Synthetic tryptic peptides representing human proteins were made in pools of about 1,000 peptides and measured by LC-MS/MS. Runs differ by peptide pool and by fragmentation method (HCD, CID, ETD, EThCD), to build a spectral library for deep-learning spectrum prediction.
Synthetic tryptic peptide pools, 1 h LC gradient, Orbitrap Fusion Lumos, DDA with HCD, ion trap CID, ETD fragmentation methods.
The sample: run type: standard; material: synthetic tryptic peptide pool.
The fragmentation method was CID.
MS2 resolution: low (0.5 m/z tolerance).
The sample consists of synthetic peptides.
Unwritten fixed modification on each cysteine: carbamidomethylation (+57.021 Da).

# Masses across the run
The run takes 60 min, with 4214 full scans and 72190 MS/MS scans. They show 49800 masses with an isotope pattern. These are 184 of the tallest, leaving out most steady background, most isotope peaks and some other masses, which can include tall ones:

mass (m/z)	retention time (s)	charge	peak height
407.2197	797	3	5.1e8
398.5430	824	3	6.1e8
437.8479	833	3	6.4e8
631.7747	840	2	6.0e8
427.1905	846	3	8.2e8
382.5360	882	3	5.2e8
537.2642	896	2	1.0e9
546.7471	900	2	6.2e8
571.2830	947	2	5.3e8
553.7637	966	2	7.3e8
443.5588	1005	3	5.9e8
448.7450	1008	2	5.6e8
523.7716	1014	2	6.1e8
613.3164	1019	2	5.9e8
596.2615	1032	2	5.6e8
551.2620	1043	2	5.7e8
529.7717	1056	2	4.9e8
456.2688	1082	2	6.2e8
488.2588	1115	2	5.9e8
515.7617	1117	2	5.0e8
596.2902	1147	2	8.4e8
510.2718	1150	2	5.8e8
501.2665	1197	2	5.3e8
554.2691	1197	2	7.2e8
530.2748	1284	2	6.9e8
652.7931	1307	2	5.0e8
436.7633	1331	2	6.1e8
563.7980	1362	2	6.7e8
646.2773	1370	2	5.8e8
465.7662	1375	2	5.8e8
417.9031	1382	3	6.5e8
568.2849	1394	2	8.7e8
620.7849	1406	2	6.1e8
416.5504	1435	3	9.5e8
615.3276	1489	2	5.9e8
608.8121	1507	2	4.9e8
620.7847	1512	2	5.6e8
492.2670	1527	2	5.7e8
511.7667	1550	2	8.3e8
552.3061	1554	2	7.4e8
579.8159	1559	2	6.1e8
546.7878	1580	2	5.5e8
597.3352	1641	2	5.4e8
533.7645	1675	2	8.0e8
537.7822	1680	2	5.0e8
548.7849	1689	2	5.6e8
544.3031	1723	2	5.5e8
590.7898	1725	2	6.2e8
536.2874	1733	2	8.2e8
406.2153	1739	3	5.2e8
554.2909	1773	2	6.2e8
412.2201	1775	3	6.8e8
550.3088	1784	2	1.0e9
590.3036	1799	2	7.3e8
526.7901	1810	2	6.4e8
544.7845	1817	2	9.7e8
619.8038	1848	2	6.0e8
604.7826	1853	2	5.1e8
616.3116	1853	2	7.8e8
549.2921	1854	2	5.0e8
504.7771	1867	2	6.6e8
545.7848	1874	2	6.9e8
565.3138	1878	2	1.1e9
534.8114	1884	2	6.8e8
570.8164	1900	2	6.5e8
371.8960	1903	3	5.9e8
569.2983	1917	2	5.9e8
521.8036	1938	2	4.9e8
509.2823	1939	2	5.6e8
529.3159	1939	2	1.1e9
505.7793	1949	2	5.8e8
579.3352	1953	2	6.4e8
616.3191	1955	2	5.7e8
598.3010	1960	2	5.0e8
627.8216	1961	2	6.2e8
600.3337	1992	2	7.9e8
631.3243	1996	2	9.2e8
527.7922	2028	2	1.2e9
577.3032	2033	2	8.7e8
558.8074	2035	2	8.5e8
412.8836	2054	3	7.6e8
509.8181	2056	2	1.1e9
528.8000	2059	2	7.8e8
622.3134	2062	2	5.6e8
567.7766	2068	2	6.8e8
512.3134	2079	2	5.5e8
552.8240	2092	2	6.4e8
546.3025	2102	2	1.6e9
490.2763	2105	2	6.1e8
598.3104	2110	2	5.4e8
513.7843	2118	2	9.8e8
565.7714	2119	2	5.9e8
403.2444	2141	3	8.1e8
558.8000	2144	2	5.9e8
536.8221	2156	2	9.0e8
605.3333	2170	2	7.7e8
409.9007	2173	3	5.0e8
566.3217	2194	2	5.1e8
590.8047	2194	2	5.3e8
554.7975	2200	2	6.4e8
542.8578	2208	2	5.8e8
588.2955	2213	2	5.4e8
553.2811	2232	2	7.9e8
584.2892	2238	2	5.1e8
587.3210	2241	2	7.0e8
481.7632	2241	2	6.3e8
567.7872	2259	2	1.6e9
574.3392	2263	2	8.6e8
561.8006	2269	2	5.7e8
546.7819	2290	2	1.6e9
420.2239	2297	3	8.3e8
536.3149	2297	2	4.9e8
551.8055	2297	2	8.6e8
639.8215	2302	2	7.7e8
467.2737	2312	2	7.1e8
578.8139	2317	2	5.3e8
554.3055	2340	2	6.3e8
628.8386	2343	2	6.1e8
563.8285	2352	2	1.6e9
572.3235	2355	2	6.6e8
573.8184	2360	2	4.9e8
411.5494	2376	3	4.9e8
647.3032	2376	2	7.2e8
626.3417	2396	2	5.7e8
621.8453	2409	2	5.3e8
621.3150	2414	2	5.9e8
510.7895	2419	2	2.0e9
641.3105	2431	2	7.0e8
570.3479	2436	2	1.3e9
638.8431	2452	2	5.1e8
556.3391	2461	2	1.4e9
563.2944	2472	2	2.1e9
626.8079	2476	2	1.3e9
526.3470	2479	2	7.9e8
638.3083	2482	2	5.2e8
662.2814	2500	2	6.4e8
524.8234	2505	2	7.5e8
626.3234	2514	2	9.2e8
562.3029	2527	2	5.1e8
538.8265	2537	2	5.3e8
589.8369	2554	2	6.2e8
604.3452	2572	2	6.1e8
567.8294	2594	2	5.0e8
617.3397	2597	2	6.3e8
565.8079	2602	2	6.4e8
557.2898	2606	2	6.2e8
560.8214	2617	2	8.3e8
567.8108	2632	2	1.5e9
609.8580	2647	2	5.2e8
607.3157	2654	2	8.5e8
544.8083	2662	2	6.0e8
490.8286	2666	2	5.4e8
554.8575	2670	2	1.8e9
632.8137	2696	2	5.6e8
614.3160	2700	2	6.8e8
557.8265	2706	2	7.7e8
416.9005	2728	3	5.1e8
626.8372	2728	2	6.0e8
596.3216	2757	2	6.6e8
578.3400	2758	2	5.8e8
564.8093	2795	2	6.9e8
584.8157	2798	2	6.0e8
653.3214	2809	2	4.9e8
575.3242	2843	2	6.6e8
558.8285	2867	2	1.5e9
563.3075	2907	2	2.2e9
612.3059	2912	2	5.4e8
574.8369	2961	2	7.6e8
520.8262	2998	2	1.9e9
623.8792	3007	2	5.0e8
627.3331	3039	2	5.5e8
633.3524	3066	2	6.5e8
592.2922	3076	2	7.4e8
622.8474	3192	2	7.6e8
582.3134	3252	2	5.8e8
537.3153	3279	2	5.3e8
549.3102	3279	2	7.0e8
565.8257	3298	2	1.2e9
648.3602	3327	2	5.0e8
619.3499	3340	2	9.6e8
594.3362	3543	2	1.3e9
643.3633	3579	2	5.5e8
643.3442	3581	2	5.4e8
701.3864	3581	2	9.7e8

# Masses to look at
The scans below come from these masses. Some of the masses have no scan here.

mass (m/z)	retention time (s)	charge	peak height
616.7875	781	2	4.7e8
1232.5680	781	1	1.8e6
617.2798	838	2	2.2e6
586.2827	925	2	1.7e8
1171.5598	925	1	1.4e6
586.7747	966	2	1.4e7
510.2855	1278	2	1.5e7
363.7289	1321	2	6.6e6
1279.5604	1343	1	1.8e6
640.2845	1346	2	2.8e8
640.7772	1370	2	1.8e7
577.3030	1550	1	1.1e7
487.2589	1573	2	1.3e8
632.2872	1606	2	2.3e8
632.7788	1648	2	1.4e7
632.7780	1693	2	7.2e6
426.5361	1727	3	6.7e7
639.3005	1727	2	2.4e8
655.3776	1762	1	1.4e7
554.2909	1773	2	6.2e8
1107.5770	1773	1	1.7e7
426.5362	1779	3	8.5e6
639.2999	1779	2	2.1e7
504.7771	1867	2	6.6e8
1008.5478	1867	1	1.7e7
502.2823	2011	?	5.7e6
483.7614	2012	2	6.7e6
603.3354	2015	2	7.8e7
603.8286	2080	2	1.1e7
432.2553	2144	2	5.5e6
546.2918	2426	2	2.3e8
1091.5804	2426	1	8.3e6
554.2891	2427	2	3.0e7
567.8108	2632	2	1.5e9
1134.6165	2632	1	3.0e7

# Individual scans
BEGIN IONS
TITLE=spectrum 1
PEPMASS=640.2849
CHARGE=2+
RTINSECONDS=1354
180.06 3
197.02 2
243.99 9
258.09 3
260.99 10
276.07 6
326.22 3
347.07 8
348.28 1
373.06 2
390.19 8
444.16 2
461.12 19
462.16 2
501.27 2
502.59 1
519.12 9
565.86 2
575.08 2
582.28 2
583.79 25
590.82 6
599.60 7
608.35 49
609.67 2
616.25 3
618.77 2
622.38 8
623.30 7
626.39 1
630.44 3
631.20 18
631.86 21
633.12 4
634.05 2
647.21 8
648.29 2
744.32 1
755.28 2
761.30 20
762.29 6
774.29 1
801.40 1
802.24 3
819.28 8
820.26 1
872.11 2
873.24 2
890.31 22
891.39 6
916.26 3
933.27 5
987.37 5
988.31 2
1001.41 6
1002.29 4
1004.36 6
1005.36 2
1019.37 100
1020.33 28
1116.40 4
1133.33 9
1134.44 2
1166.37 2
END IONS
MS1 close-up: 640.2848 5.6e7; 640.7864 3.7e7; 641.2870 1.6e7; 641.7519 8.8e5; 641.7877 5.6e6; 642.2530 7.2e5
Putative IDs:
* LM(+15.99)EENWNAEK 0.99
Ions assigned:
ion	m/z
b2-NH3	243.99
y2-H2O	258.09
b2	260.99
y2	276.07
y3	347.07
b3	390.19
y4	461.12
y4 iso1	462.16
b4	519.12
y9 2+	583.79
b5-NH3	616.25
parent-H2O 2+	631.20
b5	633.12
b5 iso1	634.05
y5	647.21
y5 iso1	648.29
y6	761.30
y6 iso1	762.29
b6-NH3	802.24
b6	819.28
b6 iso1	820.26
y7	890.31
y7 iso1	891.39
b7-NH3	916.26
b7	933.27
b8-NH3	987.37
b8-NH3 iso1	988.31
y8-H2O	1001.41
b8	1004.36
b8 iso1	1005.36
y8	1019.37
y8 iso1	1020.33
b9-NH3	1116.40
b9	1133.33
b9 iso1	1134.44
y9	1166.37

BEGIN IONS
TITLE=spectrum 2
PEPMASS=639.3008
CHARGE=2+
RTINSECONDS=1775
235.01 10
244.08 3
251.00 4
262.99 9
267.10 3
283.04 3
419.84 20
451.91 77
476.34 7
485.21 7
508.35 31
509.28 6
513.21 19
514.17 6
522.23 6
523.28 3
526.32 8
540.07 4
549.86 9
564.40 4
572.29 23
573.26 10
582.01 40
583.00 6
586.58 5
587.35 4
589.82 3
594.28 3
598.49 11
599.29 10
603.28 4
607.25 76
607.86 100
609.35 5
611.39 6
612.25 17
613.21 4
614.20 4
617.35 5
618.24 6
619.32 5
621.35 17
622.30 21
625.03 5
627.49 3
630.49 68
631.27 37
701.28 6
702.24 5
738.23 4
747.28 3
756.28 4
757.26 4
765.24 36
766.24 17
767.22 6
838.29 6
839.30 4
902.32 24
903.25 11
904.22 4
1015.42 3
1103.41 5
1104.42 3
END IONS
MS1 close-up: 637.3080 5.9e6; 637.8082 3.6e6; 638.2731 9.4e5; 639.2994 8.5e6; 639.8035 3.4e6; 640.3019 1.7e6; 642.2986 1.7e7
Putative IDs:
* DFLHENSM(+15.99)LR 0.99
Ions assigned:
ion	m/z
a2	235.01
b2	262.99
y7 2+	451.91
a4	485.21
y8 2+	508.35
b4	513.21
b4 iso1	514.17
y4	522.23
y9 2+	582.01
y5-H2O	618.24
parent-H2O 2+	630.49
b6-H2O	738.23
y6-H2O	747.28
b6	756.28
y6	765.24
y6 iso1	766.24
y7	902.32
y7 iso1	903.25
y8	1015.42
b9	1103.41
b9 iso1	1104.42

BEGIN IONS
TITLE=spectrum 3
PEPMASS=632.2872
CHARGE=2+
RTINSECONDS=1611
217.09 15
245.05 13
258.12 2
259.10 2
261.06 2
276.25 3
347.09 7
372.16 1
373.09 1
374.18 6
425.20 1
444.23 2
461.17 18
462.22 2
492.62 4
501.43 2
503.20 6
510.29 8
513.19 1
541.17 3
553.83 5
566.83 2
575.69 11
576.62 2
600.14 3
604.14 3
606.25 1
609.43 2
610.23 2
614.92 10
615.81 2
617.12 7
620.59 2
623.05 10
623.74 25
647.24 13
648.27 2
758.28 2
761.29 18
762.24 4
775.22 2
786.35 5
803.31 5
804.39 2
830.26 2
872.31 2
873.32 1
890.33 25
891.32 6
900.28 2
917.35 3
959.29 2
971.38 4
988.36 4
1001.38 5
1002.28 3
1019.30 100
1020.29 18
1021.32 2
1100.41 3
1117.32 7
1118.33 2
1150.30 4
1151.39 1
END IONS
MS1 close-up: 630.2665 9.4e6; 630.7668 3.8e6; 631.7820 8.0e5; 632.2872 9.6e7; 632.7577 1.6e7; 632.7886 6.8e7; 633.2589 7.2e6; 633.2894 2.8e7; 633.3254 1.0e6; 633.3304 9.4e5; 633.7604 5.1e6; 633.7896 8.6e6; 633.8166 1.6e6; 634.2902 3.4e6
Against scan 1, the neutral mass is about 16.00 Da lighter. The peaks in common include that scan's y3, y4, y5, y6, y7 and y8. Shifted by that mass: scan 1's b2 to 245.05, b3 to 374.18, b4 to 503.20, b5 to 617.12, b6 to 803.31.
Putative IDs:
* LMEENWNAEK 0.99
Ions assigned:
ion	m/z
a2	217.09
b2	245.05
y2-H2O	258.12
y3	347.09
b3	374.18
y4	461.17
y4 iso1	462.22
b4	503.20
y8 2+	510.29
y9 2+	575.69
b5-NH3	600.14
b5	617.12
parent-H2O 2+	623.05
y5	647.24
y5 iso1	648.27
y6	761.29
y6 iso1	762.24
b6-NH3	786.35
b6	803.31
b6 iso1	804.39
y7-H2O	872.31
y7	890.33
y7 iso1	891.32
b7-NH3	900.28
b7	917.35
b8-NH3	971.38
b8	988.36
y8-H2O	1001.38
y8	1019.30
y8 iso1	1020.29
b9-NH3	1100.41
b9	1117.32
b9 iso1	1118.33

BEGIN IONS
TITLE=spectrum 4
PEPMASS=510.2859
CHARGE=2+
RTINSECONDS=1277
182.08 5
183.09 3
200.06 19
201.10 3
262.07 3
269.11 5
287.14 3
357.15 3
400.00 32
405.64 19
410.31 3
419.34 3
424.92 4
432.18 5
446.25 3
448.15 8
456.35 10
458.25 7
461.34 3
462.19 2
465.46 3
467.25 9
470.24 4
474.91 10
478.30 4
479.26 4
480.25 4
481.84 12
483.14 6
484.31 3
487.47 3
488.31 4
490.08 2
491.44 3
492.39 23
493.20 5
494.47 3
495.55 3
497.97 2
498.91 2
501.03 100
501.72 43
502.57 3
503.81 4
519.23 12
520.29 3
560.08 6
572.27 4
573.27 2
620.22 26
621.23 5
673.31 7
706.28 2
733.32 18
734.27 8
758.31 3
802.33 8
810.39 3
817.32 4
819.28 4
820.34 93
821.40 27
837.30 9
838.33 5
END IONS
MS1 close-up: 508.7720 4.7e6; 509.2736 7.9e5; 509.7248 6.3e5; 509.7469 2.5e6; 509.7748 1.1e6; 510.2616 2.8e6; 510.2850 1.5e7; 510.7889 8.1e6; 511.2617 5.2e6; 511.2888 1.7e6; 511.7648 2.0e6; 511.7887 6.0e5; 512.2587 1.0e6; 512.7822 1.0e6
Putative IDs:
* AKSLTAWSR 0.99
Ions assigned:
ion	m/z
b2-H2O	182.08
b2	200.06
y2	262.07
b3-H2O	269.11
b3	287.14
b4	400.00
y3	448.15
y8 2+	474.91
b5-H2O	483.14
parent-H2O 2+	501.03
y4	519.23
y4 iso1	520.29
b6	572.27
y5	620.22
y5 iso1	621.23
y6	733.32
y6 iso1	734.27
b7	758.31
y7-H2O	802.33
y7	820.34
y7 iso1	821.40

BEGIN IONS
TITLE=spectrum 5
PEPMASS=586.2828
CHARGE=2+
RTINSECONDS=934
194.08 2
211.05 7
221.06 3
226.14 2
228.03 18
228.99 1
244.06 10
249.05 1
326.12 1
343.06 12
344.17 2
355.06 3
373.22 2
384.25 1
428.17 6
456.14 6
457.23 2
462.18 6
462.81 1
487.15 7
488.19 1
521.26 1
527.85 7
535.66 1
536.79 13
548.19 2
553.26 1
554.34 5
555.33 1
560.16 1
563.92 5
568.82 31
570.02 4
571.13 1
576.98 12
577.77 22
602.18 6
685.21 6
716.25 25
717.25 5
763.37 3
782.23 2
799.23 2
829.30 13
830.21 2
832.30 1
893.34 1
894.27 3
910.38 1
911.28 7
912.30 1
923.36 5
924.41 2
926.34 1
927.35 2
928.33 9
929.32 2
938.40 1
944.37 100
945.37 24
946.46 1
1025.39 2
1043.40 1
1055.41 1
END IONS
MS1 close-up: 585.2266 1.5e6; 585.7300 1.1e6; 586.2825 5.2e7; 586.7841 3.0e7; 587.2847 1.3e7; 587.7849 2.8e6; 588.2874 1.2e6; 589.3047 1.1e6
Putative IDs:
* VQDINDNEPK 0.99
Ions assigned:
ion	m/z
b2-NH3	211.05
b2	228.03
y2	244.06
b3	343.06
y3-H2O	355.06
a4	428.17
b4	456.14
b4 iso1	457.23
y4	487.15
y4 iso1	488.19
y9-H2O 2+	527.85
y9 2+	536.79
parent-H2O 2+	576.98
y5	602.18
b6	685.21
y6	716.25
y6 iso1	717.25
y7	829.30
y7 iso1	830.21
b8-NH3	911.28
b8-NH3 iso1	912.30
b8	928.33
b8 iso1	929.32
y8	944.37
y8 iso1	945.37

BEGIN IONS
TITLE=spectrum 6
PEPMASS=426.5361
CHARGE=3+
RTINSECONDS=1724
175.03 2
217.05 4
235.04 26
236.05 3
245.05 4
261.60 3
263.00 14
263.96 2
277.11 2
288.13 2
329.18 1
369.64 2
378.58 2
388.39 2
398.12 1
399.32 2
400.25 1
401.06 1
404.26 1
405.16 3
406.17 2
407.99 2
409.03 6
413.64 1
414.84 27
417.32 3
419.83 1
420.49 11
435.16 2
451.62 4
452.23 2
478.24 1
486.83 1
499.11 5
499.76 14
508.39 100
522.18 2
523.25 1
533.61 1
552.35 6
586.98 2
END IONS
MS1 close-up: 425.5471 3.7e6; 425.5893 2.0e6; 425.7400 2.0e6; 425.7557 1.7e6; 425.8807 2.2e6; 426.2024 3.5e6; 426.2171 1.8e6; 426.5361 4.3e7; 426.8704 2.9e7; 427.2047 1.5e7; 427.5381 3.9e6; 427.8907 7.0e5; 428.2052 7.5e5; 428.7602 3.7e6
Same neutral mass as scan 2, in a different charge state. Shared peaks include that scan's b2, y4, y7 2+ and y8 2+.
Putative IDs:
* DFLHENSM(+15.99)LR 0.99
Ions assigned:
ion	m/z
a2	235.04
b2-H2O	245.05
y4 2+	261.60
b2	263.00
y2	288.13
parent-H2O 3+	420.49
y7 2+	451.62
y8 2+	508.39
y4	522.18
b9 2+	552.35

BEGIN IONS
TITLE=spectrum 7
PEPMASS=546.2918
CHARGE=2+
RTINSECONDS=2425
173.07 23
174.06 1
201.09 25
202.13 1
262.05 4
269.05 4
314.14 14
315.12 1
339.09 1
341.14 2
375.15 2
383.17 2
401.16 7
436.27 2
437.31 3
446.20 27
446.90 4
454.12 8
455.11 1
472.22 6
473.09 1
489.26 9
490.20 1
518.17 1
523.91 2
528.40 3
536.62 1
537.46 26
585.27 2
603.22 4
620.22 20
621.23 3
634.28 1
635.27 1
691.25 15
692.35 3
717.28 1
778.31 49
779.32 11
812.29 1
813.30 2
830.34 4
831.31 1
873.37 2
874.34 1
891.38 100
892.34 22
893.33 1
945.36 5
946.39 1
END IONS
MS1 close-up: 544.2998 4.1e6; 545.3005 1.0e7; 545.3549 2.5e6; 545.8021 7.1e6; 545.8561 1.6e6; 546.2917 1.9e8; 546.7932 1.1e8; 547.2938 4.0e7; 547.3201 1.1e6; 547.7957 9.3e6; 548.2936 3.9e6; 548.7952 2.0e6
Putative IDs:
* SILSAMNLDK 0.99
Ions assigned:
ion	m/z
a2	173.07
b2	201.09
y2	262.05
b3	314.14
y3	375.15
b4-H2O	383.17
b4	401.16
y8-H2O 2+	437.31
y8 2+	446.20
b5-H2O	454.12
b5-H2O iso1	455.11
b5	472.22
b5 iso1	473.09
y4	489.26
y4 iso1	490.20
parent-H2O 2+	537.46
y5	620.22
y5 iso1	621.23
y6	691.25
y6 iso1	692.35
b7	717.28
y7	778.31
y7 iso1	779.32
b8	830.34
b8 iso1	831.31
y8	891.38
y8 iso1	892.34
b9	945.36
b9 iso1	946.39

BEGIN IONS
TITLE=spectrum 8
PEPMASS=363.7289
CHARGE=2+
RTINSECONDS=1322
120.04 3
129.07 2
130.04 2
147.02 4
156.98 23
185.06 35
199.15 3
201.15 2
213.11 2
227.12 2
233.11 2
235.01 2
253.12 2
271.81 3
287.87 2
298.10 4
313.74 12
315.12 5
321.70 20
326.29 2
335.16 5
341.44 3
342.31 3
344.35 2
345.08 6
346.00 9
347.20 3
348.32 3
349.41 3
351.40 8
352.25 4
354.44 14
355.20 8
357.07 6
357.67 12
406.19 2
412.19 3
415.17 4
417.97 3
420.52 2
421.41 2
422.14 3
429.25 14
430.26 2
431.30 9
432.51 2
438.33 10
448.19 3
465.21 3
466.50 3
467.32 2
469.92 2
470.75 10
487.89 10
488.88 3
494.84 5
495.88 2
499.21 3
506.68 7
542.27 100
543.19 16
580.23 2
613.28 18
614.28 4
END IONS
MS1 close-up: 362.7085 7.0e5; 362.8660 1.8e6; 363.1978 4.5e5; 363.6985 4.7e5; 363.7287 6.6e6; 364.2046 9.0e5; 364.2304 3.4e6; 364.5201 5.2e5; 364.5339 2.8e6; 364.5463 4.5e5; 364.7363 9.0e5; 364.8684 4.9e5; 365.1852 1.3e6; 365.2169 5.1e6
Putative IDs:
* LLAGGPAK 0.40
* LALGGPAK 0.20
* another sequence or form 0.40
Ions assigned for the first candidate:
ion	m/z
y1-H2O	129.07
y1	147.02
a2	199.15
b2	227.12
y3	315.12
y5	429.25
y5 iso1	430.26
b7	580.23
y7	613.28
y7 iso1	614.28

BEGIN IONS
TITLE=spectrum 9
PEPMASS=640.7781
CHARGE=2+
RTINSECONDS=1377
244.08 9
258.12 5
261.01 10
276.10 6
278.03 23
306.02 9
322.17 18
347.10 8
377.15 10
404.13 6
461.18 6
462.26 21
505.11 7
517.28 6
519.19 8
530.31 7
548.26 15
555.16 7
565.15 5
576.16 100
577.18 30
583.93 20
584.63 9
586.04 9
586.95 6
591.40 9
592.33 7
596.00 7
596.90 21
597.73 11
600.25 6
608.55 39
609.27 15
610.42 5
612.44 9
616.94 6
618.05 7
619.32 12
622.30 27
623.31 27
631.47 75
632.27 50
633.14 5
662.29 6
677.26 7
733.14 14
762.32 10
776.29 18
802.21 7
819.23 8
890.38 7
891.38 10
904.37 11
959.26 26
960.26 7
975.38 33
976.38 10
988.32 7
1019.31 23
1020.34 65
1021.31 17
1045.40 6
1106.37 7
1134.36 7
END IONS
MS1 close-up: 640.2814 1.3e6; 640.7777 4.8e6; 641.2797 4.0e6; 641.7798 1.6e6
Relative to scan 1, the neutral mass is about 0.99 Da heavier. Shared peaks include scan 1's b2, b4, b6, y2 and y3.
Putative IDs:
* LM(+15.99)EENWN(+0.98)AEK 0.95
Ions assigned:
ion	m/z
y2-H2O	258.12
b2	261.01
y2	276.10
y3	347.10
y4	462.26
b4	519.19
parent-H2O 2+	631.47
y6	762.32
b6-NH3	802.21
b6	819.23
y7	891.38
b8-NH3	988.32
y8	1020.34
y8 iso1	1021.31
a9	1106.37
b9	1134.36

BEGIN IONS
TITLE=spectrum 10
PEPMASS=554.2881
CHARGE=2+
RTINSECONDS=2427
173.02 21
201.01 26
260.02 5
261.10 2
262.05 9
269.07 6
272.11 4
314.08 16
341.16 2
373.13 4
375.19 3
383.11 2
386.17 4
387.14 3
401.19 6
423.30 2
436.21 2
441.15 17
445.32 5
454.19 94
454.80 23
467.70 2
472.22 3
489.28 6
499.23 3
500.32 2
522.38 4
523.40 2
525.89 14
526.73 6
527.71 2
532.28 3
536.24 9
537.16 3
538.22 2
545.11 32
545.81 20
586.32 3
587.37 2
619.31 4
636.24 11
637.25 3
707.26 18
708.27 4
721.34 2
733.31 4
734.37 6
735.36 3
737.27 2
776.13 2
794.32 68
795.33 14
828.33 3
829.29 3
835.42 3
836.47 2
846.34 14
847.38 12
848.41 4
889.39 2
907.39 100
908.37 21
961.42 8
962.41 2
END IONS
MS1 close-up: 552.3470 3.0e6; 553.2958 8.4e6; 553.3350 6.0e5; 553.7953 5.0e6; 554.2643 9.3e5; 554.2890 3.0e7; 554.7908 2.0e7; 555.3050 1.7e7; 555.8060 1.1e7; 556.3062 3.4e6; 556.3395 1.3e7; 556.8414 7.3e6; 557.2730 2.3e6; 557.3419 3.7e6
Against scan 7, this peptide measures about 15.99 Da heavier. Shared peaks include scan 7's b2, b3, b4, y2, y3 and y4. Moved by the same mass: that scan's b7 to 733.31, b8 to 846.34, b9 to 961.42, y5 to 636.24, y6 to 707.26.
Putative IDs:
* SILSAM(+15.99)NLDK 0.99
Ions assigned:
ion	m/z
a2	173.02
b2	201.01
y2	262.05
b3	314.08
a4	373.13
y3	375.19
b4-H2O	383.11
b4	401.19
y8 2+ or b5-H2O	454.19
y4	489.28
parent-H2O 2+	545.11
y5	636.24
y5 iso1	637.25
y6	707.26
y6 iso1	708.27
b7	733.31
y7	794.32
y7 iso1	795.33
b8-H2O	828.33
b8	846.34
y8-H2O	889.39
y8	907.39
y8 iso1	908.37
b9	961.42
b9 iso1	962.41

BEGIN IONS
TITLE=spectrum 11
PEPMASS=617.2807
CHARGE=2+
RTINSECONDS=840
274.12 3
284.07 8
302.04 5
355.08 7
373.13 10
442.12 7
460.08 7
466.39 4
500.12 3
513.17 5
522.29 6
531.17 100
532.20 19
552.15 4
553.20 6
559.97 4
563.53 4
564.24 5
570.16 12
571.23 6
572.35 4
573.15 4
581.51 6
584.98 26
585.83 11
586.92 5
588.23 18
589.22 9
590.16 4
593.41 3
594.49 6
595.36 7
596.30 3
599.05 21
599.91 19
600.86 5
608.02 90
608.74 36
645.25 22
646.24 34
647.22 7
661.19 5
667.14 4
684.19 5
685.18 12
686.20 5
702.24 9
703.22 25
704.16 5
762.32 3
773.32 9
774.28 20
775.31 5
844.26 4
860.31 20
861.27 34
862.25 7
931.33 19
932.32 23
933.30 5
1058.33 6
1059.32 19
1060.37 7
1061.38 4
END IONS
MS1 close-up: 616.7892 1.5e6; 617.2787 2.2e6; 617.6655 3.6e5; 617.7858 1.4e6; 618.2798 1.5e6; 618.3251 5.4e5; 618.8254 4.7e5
Putative IDs:
* ATEASQN(+0.98)PCVR 0.75
* ATEASQ(+0.98)NPCVR 0.20
Ions assigned for the first candidate:
ion	m/z
b3-H2O	284.07
b3	302.04
b4-H2O	355.08
b4	373.13
b5-H2O	442.12
b5	460.08
y4-H2O	513.17
y4	531.17
y4 iso1	532.20
b6-H2O	570.16
b6	588.23
parent-H2O 2+	608.02
y5	646.24
y5 iso1	647.22
b7-H2O	685.18
b7	703.22
b7 iso1	704.16
y6	774.28
y6 iso1	775.31
y7-NH3	844.26
y7	861.27
y7 iso1	862.25
y8	932.32
y8 iso1	933.30
b10	1059.32
b10 iso1	1060.37

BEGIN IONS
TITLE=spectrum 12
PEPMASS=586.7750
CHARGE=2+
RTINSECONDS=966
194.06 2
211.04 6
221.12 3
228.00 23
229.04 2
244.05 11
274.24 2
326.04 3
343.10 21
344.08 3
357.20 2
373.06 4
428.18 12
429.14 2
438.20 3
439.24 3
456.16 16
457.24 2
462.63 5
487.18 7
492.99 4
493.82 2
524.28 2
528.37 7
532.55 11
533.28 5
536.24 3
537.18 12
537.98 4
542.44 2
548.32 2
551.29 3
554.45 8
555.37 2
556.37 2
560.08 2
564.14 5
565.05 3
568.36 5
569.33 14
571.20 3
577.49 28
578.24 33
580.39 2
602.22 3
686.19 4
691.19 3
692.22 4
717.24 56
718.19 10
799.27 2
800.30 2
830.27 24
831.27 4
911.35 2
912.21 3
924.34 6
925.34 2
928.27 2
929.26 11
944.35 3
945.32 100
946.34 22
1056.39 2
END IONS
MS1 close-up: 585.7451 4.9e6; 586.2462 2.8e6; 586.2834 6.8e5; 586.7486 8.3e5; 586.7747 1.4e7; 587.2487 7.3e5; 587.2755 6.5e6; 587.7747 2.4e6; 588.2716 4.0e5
Against scan 5, the neutral mass is about 0.98 Da heavier. The peaks in common include that scan's b2, b3, b4, y2, y4, y5 and y9 2+.
Putative IDs:
* VQDIN(+0.98)DNEPK 0.99
Ions assigned:
ion	m/z
b2-NH3	211.04
b2	228.00
y2	244.05
b3-NH3	326.04
b3	343.10
y3	373.06
a4	428.18
b4-H2O	438.20
b4-NH3	439.24
b4	456.16
b4 iso1	457.24
y4	487.18
y9 2+	537.18
b5	571.20
parent-H2O 2+	577.49
y5	602.22
b6	686.19
y6	717.24
y6 iso1	718.19
b7	800.30
y7	830.27
y7 iso1	831.27
b8-H2O	911.35
b8-NH3	912.21
y8-NH3	928.27
b8	929.26
y8	945.32
y8 iso1	946.34
y9-NH3	1056.39

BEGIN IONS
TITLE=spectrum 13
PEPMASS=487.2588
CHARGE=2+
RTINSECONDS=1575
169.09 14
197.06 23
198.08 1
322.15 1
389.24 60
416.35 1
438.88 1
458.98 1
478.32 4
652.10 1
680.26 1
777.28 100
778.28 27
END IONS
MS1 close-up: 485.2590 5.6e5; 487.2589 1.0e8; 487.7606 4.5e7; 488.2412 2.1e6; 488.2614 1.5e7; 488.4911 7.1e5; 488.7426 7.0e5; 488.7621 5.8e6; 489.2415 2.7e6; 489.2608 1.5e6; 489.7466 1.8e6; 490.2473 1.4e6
Putative IDs:
* PVPSAEAFR 0.99
Ions assigned:
ion	m/z
a2	169.09
b2	197.06
y2	322.15
y7 2+	389.24
parent-H2O 2+	478.32
y7	777.28
y7 iso1	778.28

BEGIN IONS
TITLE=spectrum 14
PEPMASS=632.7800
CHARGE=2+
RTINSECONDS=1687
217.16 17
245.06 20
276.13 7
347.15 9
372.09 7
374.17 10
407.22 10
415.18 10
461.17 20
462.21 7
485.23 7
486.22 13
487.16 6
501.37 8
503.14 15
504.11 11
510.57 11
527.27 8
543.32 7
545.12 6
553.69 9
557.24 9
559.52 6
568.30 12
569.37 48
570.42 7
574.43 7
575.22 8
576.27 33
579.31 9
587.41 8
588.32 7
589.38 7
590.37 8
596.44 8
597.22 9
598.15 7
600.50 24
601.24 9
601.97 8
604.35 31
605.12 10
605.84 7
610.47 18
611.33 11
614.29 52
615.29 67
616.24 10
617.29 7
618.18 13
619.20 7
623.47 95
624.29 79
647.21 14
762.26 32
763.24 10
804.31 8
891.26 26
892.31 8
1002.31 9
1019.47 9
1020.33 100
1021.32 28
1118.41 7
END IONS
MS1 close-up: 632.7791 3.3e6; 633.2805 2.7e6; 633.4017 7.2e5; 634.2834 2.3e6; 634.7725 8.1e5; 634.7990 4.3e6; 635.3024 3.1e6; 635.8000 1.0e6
Against scan 3, this peptide measures about 0.99 Da heavier. Recurring here: that scan's b2, b3, b4, y3, y4, y5 and y8 2+.
Putative IDs:
* LMEEN(+0.98)WNAEK 0.99
Ions assigned:
ion	m/z
a2	217.16
b2	245.06
y2	276.13
y3	347.15
b3	374.17
y4	461.17
y4 iso1	462.21
b4-H2O	485.23
b4	503.14
y8 2+	510.57
y9 2+	576.27
b5-NH3	601.24
b5	618.18
b5 iso1	619.20
parent-H2O 2+	623.47
y5	647.21
y6	762.26
y6 iso1	763.24
b6	804.31
y7	891.26
y7 iso1	892.31
y8-H2O	1002.31
y8	1020.33
y8 iso1	1021.32
b9	1118.41

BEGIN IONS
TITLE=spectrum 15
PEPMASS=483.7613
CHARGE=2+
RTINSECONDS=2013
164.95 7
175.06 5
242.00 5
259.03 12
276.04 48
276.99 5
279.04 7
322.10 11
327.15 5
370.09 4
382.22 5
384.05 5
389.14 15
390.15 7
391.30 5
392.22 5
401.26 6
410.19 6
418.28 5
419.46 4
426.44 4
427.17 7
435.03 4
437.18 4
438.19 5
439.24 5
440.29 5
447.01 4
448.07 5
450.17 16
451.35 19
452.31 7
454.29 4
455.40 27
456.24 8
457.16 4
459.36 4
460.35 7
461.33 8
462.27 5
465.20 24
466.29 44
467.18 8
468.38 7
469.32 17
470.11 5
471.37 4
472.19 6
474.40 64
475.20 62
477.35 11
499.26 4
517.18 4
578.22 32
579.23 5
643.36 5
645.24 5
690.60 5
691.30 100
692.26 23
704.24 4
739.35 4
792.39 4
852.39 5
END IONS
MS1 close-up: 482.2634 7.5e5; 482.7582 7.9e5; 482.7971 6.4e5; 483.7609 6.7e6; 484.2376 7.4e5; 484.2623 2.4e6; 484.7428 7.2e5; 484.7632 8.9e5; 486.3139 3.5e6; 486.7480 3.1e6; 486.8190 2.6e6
Putative IDs:
* FQLQQFR 0.99
Ions assigned:
ion	m/z
y1	175.06
b2-NH3	259.03
b2	276.04
y2	322.10
b3	389.14
y6 2+	410.19
y3	450.17
parent-H2O 2+	474.40
b4-H2O	499.26
b4	517.18
y4	578.22
y4 iso1	579.23
b5	645.24
y5	691.30
y5 iso1	692.26
b6	792.39

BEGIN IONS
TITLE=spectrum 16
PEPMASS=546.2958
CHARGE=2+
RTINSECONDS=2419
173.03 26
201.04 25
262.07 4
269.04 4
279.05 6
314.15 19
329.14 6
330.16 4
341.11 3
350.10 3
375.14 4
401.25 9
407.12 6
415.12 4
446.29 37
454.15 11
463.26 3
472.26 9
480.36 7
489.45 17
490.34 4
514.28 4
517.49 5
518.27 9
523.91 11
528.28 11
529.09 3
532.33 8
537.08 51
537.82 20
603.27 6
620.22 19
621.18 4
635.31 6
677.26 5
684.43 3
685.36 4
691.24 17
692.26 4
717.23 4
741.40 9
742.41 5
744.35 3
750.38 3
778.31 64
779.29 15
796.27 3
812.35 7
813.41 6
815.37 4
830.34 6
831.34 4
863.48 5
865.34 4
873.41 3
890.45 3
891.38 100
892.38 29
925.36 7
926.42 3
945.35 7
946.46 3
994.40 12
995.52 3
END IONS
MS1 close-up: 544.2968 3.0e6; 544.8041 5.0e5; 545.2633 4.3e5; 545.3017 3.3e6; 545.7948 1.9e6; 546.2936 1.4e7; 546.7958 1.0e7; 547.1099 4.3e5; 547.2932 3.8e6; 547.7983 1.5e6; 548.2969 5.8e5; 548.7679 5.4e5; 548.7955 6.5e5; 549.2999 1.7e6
The same precursor as scan 7 and at about the same time. The peaks in common include scan 7's b9, y2, y3, y5, y6, y7, y8 and y8 2+.
Putative IDs:
* SILSAMNLDK 0.90
Ions assigned:
ion	m/z
a2	173.03
b2	201.04
y2	262.07
b3	314.15
y3	375.14
b4	401.25
y8 2+	446.29
b5-H2O	454.15
b5	472.26
parent-H2O 2+	537.08
b6	603.27
y5	620.22
y5 iso1	621.18
y6	691.24
y6 iso1	692.26
b7	717.23
y7	778.31
y7 iso1	779.29
b8-H2O	812.35
b8	830.34
y8-H2O	873.41
y8	891.38
y8 iso1	892.38
b9	945.35
b9 iso1	946.46

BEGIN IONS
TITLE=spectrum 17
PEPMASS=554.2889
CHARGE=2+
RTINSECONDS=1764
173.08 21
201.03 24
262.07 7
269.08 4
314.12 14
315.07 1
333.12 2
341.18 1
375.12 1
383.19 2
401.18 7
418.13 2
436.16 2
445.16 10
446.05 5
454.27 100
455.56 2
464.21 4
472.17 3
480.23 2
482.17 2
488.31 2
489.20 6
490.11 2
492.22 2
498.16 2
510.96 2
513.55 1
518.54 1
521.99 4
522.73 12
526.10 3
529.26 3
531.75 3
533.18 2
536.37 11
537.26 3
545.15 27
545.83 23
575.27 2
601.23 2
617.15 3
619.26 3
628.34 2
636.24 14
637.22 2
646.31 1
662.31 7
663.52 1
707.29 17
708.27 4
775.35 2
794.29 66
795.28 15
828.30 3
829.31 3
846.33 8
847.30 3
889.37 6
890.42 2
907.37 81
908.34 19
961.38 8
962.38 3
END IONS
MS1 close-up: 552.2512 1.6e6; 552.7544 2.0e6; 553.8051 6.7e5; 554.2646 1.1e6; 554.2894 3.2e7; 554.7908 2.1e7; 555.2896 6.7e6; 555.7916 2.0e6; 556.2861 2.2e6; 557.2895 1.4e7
The same precursor as scan 10, but 11 min earlier. Recurring here: that scan's b9, y2, y3, y4, y5, y6, y7 and y8.
Putative IDs:
* SILSAM(+15.99)NLDK 0.99
Ions assigned:
ion	m/z
a2	173.08
b2	201.03
y2	262.07
b3	314.12
y3	375.12
b4-H2O	383.19
b4	401.18
y8-H2O 2+	445.16
y8 2+	454.27
y4	489.20
y4 iso1	490.11
parent-H2O 2+	545.15
b6	619.26
y5	636.24
y5 iso1	637.22
y6	707.29
y6 iso1	708.27
y7	794.29
y7 iso1	795.28
b8-H2O	828.30
b8-NH3	829.31
b8	846.33
b8 iso1	847.30
y8-H2O	889.37
y8	907.37
y8 iso1	908.34
b9	961.38
b9 iso1	962.38

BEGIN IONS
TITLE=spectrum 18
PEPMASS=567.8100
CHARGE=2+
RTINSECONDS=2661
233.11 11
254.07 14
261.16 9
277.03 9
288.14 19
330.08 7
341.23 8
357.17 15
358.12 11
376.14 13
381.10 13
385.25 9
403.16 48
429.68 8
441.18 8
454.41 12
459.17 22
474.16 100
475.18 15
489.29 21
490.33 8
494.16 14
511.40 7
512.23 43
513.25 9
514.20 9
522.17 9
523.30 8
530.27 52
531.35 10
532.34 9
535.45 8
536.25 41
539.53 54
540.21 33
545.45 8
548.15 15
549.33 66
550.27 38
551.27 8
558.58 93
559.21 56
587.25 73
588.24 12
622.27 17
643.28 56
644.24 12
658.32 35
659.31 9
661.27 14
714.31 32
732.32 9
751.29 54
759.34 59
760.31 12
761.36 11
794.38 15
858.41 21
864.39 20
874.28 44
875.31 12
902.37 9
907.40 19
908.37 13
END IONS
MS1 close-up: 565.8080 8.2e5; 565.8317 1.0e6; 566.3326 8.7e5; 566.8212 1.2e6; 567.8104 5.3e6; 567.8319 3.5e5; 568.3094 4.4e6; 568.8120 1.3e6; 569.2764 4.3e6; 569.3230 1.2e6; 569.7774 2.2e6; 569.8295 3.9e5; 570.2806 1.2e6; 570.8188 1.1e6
Putative IDs:
* EFVTALADLR 0.99
Ions assigned:
ion	m/z
b2	277.03
y2	288.14
y6 2+	330.08
b3	376.14
y3	403.16
y8 2+	429.68
b4-H2O	459.17
y4	474.16
y4 iso1	475.18
b5	548.15
parent-H2O 2+	558.58
y5	587.25
y5 iso1	588.24
b6-H2O	643.28
b6-H2O iso1	644.24
y6	658.32
y6 iso1	659.31
b6	661.27
b7-H2O	714.31
b7	732.32
y7	759.34
y7 iso1	760.31
y8	858.41

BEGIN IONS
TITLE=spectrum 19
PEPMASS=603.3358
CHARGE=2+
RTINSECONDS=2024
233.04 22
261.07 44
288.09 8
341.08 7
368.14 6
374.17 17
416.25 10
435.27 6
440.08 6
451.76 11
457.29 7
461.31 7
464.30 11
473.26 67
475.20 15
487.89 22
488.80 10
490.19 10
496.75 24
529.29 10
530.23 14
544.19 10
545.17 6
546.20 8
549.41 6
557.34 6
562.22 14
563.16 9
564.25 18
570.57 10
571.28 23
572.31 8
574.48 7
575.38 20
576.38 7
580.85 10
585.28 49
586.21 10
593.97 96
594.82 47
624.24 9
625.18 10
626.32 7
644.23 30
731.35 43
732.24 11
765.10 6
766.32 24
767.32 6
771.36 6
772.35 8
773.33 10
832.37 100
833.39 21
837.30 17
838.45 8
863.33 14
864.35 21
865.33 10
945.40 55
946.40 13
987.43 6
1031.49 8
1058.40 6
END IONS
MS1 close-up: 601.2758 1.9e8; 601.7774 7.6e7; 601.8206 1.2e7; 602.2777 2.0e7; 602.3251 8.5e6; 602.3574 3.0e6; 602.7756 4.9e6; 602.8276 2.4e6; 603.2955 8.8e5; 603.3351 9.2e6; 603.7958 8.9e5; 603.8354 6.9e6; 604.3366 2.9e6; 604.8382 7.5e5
Putative IDs:
* FLITSNNQLR 0.99
Ions assigned:
ion	m/z
a2	233.04
b2	261.07
y2	288.09
b3	374.17
y3	416.25
b4-H2O	457.29
y8 2+	473.26
b4	475.20
y4	530.23
b5-H2O	544.19
b5	562.22
parent-H2O 2+	593.97
y5	644.23
y6	731.35
y6 iso1	732.24
b7-H2O	772.35
b7-NH3	773.33
y7	832.37
y7 iso1	833.39
y8	945.40
y8 iso1	946.40
b9	1031.49
y9	1058.40

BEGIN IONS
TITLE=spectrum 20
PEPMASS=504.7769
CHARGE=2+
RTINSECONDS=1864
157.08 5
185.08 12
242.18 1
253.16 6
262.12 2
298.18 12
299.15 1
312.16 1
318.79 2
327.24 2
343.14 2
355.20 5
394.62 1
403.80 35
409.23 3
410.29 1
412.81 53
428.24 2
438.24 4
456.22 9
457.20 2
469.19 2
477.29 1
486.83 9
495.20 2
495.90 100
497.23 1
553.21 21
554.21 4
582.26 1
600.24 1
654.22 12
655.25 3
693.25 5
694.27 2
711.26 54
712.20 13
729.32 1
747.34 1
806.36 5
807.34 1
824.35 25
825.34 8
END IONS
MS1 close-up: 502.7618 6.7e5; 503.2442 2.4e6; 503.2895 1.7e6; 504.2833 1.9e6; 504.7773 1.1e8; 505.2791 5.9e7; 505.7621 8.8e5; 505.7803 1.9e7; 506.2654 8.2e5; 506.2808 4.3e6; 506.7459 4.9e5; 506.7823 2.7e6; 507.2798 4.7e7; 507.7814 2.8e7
Putative IDs:
* ALIGTGSFSR 0.99
Ions assigned:
ion	m/z
b2	185.08
y2	262.12
b3	298.18
b4	355.20
y8-H2O 2+	403.80
y3	409.23
y3 iso1	410.29
y8 2+	412.81
a5	428.24
b5-H2O	438.24
b5	456.22
b5 iso1	457.20
b6-H2O	495.20
parent-H2O 2+	495.90
y5	553.21
y5 iso1	554.21
b7	600.24
y6	654.22
y6 iso1	655.25
y7-H2O	693.25
y7	711.26
y7 iso1	712.20
b8	747.34
y8	824.35
y8 iso1	825.34

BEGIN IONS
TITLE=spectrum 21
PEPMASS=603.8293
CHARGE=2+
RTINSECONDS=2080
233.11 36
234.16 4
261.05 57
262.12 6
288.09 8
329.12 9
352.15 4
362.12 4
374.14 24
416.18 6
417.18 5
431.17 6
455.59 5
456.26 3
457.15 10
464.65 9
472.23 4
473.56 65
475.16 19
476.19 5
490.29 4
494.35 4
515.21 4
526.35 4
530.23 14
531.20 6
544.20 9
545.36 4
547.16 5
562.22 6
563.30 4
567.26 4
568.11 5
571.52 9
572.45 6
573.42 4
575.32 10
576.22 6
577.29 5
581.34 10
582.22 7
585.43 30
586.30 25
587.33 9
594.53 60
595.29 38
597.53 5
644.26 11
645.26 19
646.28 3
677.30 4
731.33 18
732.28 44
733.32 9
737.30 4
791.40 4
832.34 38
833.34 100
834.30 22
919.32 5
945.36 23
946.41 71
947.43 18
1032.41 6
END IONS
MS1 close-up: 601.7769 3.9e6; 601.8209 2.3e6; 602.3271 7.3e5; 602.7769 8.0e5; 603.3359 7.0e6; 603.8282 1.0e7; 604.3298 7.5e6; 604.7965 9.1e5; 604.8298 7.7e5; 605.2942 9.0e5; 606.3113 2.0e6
Relative to scan 19, this peptide measures about 0.99 Da heavier. Recurring here: that scan's b2, b3, b4, b5, y2, y3, y4 and y8 2+.
Putative IDs:
* FLITSN(+0.98)NQLR 0.65
* FLITSNN(+0.98)QLR 0.30
Ions assigned for the first candidate:
ion	m/z
a2	233.11
b2	261.05
y2	288.09
b3	374.14
y3	416.18
b4-H2O	457.15
y8-H2O 2+	464.65
y8 2+	473.56
b4	475.16
b4 iso1	476.19
y4	530.23
y4 iso1	531.20
b5-H2O	544.20
b5-H2O iso1	545.36
b5	562.22
parent-H2O 2+	594.53
y5	645.26
y5 iso1	646.28
b6	677.30
y6	732.28
y6 iso1	733.32
b7	791.40
y7	833.34
y7 iso1	834.30
b8	919.32
y8	946.41
y8 iso1	947.43
b9	1032.41

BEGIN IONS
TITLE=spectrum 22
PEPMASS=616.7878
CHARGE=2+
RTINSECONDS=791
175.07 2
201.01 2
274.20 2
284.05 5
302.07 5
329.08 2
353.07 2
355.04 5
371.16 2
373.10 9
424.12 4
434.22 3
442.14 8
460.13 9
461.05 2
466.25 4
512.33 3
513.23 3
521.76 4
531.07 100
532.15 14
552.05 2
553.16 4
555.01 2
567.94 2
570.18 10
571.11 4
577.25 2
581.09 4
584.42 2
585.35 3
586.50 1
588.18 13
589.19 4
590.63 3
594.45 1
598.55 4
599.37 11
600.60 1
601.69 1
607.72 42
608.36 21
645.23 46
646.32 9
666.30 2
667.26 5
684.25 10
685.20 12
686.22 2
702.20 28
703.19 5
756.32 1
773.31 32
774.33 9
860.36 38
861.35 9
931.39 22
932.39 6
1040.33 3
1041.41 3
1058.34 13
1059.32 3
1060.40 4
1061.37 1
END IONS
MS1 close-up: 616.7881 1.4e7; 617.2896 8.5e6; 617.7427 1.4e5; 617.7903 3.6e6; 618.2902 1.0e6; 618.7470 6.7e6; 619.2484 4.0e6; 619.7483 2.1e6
Putative IDs:
* ATEASQNPCVR 0.99
Ions assigned:
ion	m/z
y1	175.07
b3-H2O	284.05
b3	302.07
b4-H2O	355.04
b4	373.10
y3	434.22
b5-H2O	442.14
b5	460.13
b5 iso1	461.05
y8 2+	466.25
y4	531.07
y4 iso1	532.15
b6-H2O	570.18
b6	588.18
b6 iso1	589.19
parent-H2O 2+	607.72
y5	645.23
y5 iso1	646.32
b7-H2O	684.25
b7-NH3	685.20
b7-NH3 iso1	686.22
b7	702.20
b7 iso1	703.19
y6	773.31
y6 iso1	774.33
y7	860.36
y7 iso1	861.35
y8	931.39
y8 iso1	932.39
b10-H2O	1040.33
b10-NH3	1041.41
b10	1058.34
b10 iso1	1059.32
y9	1060.40
y9 iso1	1061.37

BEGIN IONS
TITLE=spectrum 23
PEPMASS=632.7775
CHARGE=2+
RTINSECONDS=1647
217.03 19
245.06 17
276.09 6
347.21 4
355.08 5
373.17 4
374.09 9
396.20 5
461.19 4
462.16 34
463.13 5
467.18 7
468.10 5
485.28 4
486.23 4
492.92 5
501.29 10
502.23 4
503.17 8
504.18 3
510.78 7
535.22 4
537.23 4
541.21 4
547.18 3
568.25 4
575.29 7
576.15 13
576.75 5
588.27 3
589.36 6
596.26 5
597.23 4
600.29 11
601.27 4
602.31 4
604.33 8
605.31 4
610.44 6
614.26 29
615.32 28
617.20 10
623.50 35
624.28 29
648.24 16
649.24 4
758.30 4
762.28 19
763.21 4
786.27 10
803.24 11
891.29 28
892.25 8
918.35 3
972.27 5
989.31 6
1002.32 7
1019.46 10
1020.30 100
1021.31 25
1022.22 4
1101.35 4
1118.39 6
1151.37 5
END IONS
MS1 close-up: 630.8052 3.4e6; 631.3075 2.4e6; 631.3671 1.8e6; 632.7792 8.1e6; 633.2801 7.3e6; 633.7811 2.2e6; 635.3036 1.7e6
The same precursor as scan 14. A modification may sit on another residue here, which would move the fragments between the two sites. Shared peaks include that scan's b9, y2, y3, y6, y7, y8, y8 2+ and y9 2+.
Putative IDs:
* LMEENWN(+0.98)AEK 0.99
Ions assigned:
ion	m/z
a2	217.03
b2	245.06
y2	276.09
y3	347.21
b3	374.09
y4	462.16
y4 iso1	463.13
b4-H2O	485.28
b4	503.17
b4 iso1	504.18
y8 2+	510.78
y9 2+	576.15
b5	617.20
parent-H2O 2+	623.50
y5	648.24
y5 iso1	649.24
y6	762.28
y6 iso1	763.21
b6-NH3	786.27
b6	803.24
y7	891.29
y7 iso1	892.25
b7	918.35
b8-NH3	972.27
b8	989.31
y8-H2O	1002.32
y8	1020.30
y8 iso1	1021.31
b9-NH3	1101.35
b9	1118.39
y9	1151.37

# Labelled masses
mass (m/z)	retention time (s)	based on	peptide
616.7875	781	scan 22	ATEASQNPCVR
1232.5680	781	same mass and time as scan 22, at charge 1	ATEASQNPCVR
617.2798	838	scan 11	ATEASQN(+0.98)PCVR (site uncertain)
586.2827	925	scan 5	VQDINDNEPK
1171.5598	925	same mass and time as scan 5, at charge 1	VQDINDNEPK
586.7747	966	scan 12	VQDIN(+0.98)DNEPK
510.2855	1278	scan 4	AKSLTAWSR
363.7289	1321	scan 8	LLAGGPAK (only a guess)
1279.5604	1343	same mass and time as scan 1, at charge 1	LM(+15.99)EENWNAEK
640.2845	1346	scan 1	LM(+15.99)EENWNAEK
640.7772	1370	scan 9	LM(+15.99)EENWN(+0.98)AEK
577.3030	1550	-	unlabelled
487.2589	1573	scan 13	PVPSAEAFR
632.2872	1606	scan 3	LMEENWNAEK
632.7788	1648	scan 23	LMEENWN(+0.98)AEK
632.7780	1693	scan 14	LMEEN(+0.98)WNAEK
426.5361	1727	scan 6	DFLHENSM(+15.99)LR
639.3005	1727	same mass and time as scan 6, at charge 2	DFLHENSM(+15.99)LR
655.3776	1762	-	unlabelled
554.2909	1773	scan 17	SILSAM(+15.99)NLDK
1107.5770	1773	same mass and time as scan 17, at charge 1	SILSAM(+15.99)NLDK
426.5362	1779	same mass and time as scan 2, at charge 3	DFLHENSM(+15.99)LR
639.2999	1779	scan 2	DFLHENSM(+15.99)LR
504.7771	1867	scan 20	ALIGTGSFSR
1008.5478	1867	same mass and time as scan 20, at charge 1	ALIGTGSFSR
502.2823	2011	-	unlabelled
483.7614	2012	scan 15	FQLQQFR
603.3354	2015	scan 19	FLITSNNQLR
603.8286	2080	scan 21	FLITSN(+0.98)NQLR (site uncertain)
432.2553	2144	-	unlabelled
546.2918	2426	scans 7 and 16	SILSAMNLDK
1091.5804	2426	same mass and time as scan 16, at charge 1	SILSAMNLDK
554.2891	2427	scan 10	SILSAM(+15.99)NLDK
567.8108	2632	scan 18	EFVTALADLR
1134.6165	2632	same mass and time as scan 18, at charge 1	EFVTALADLR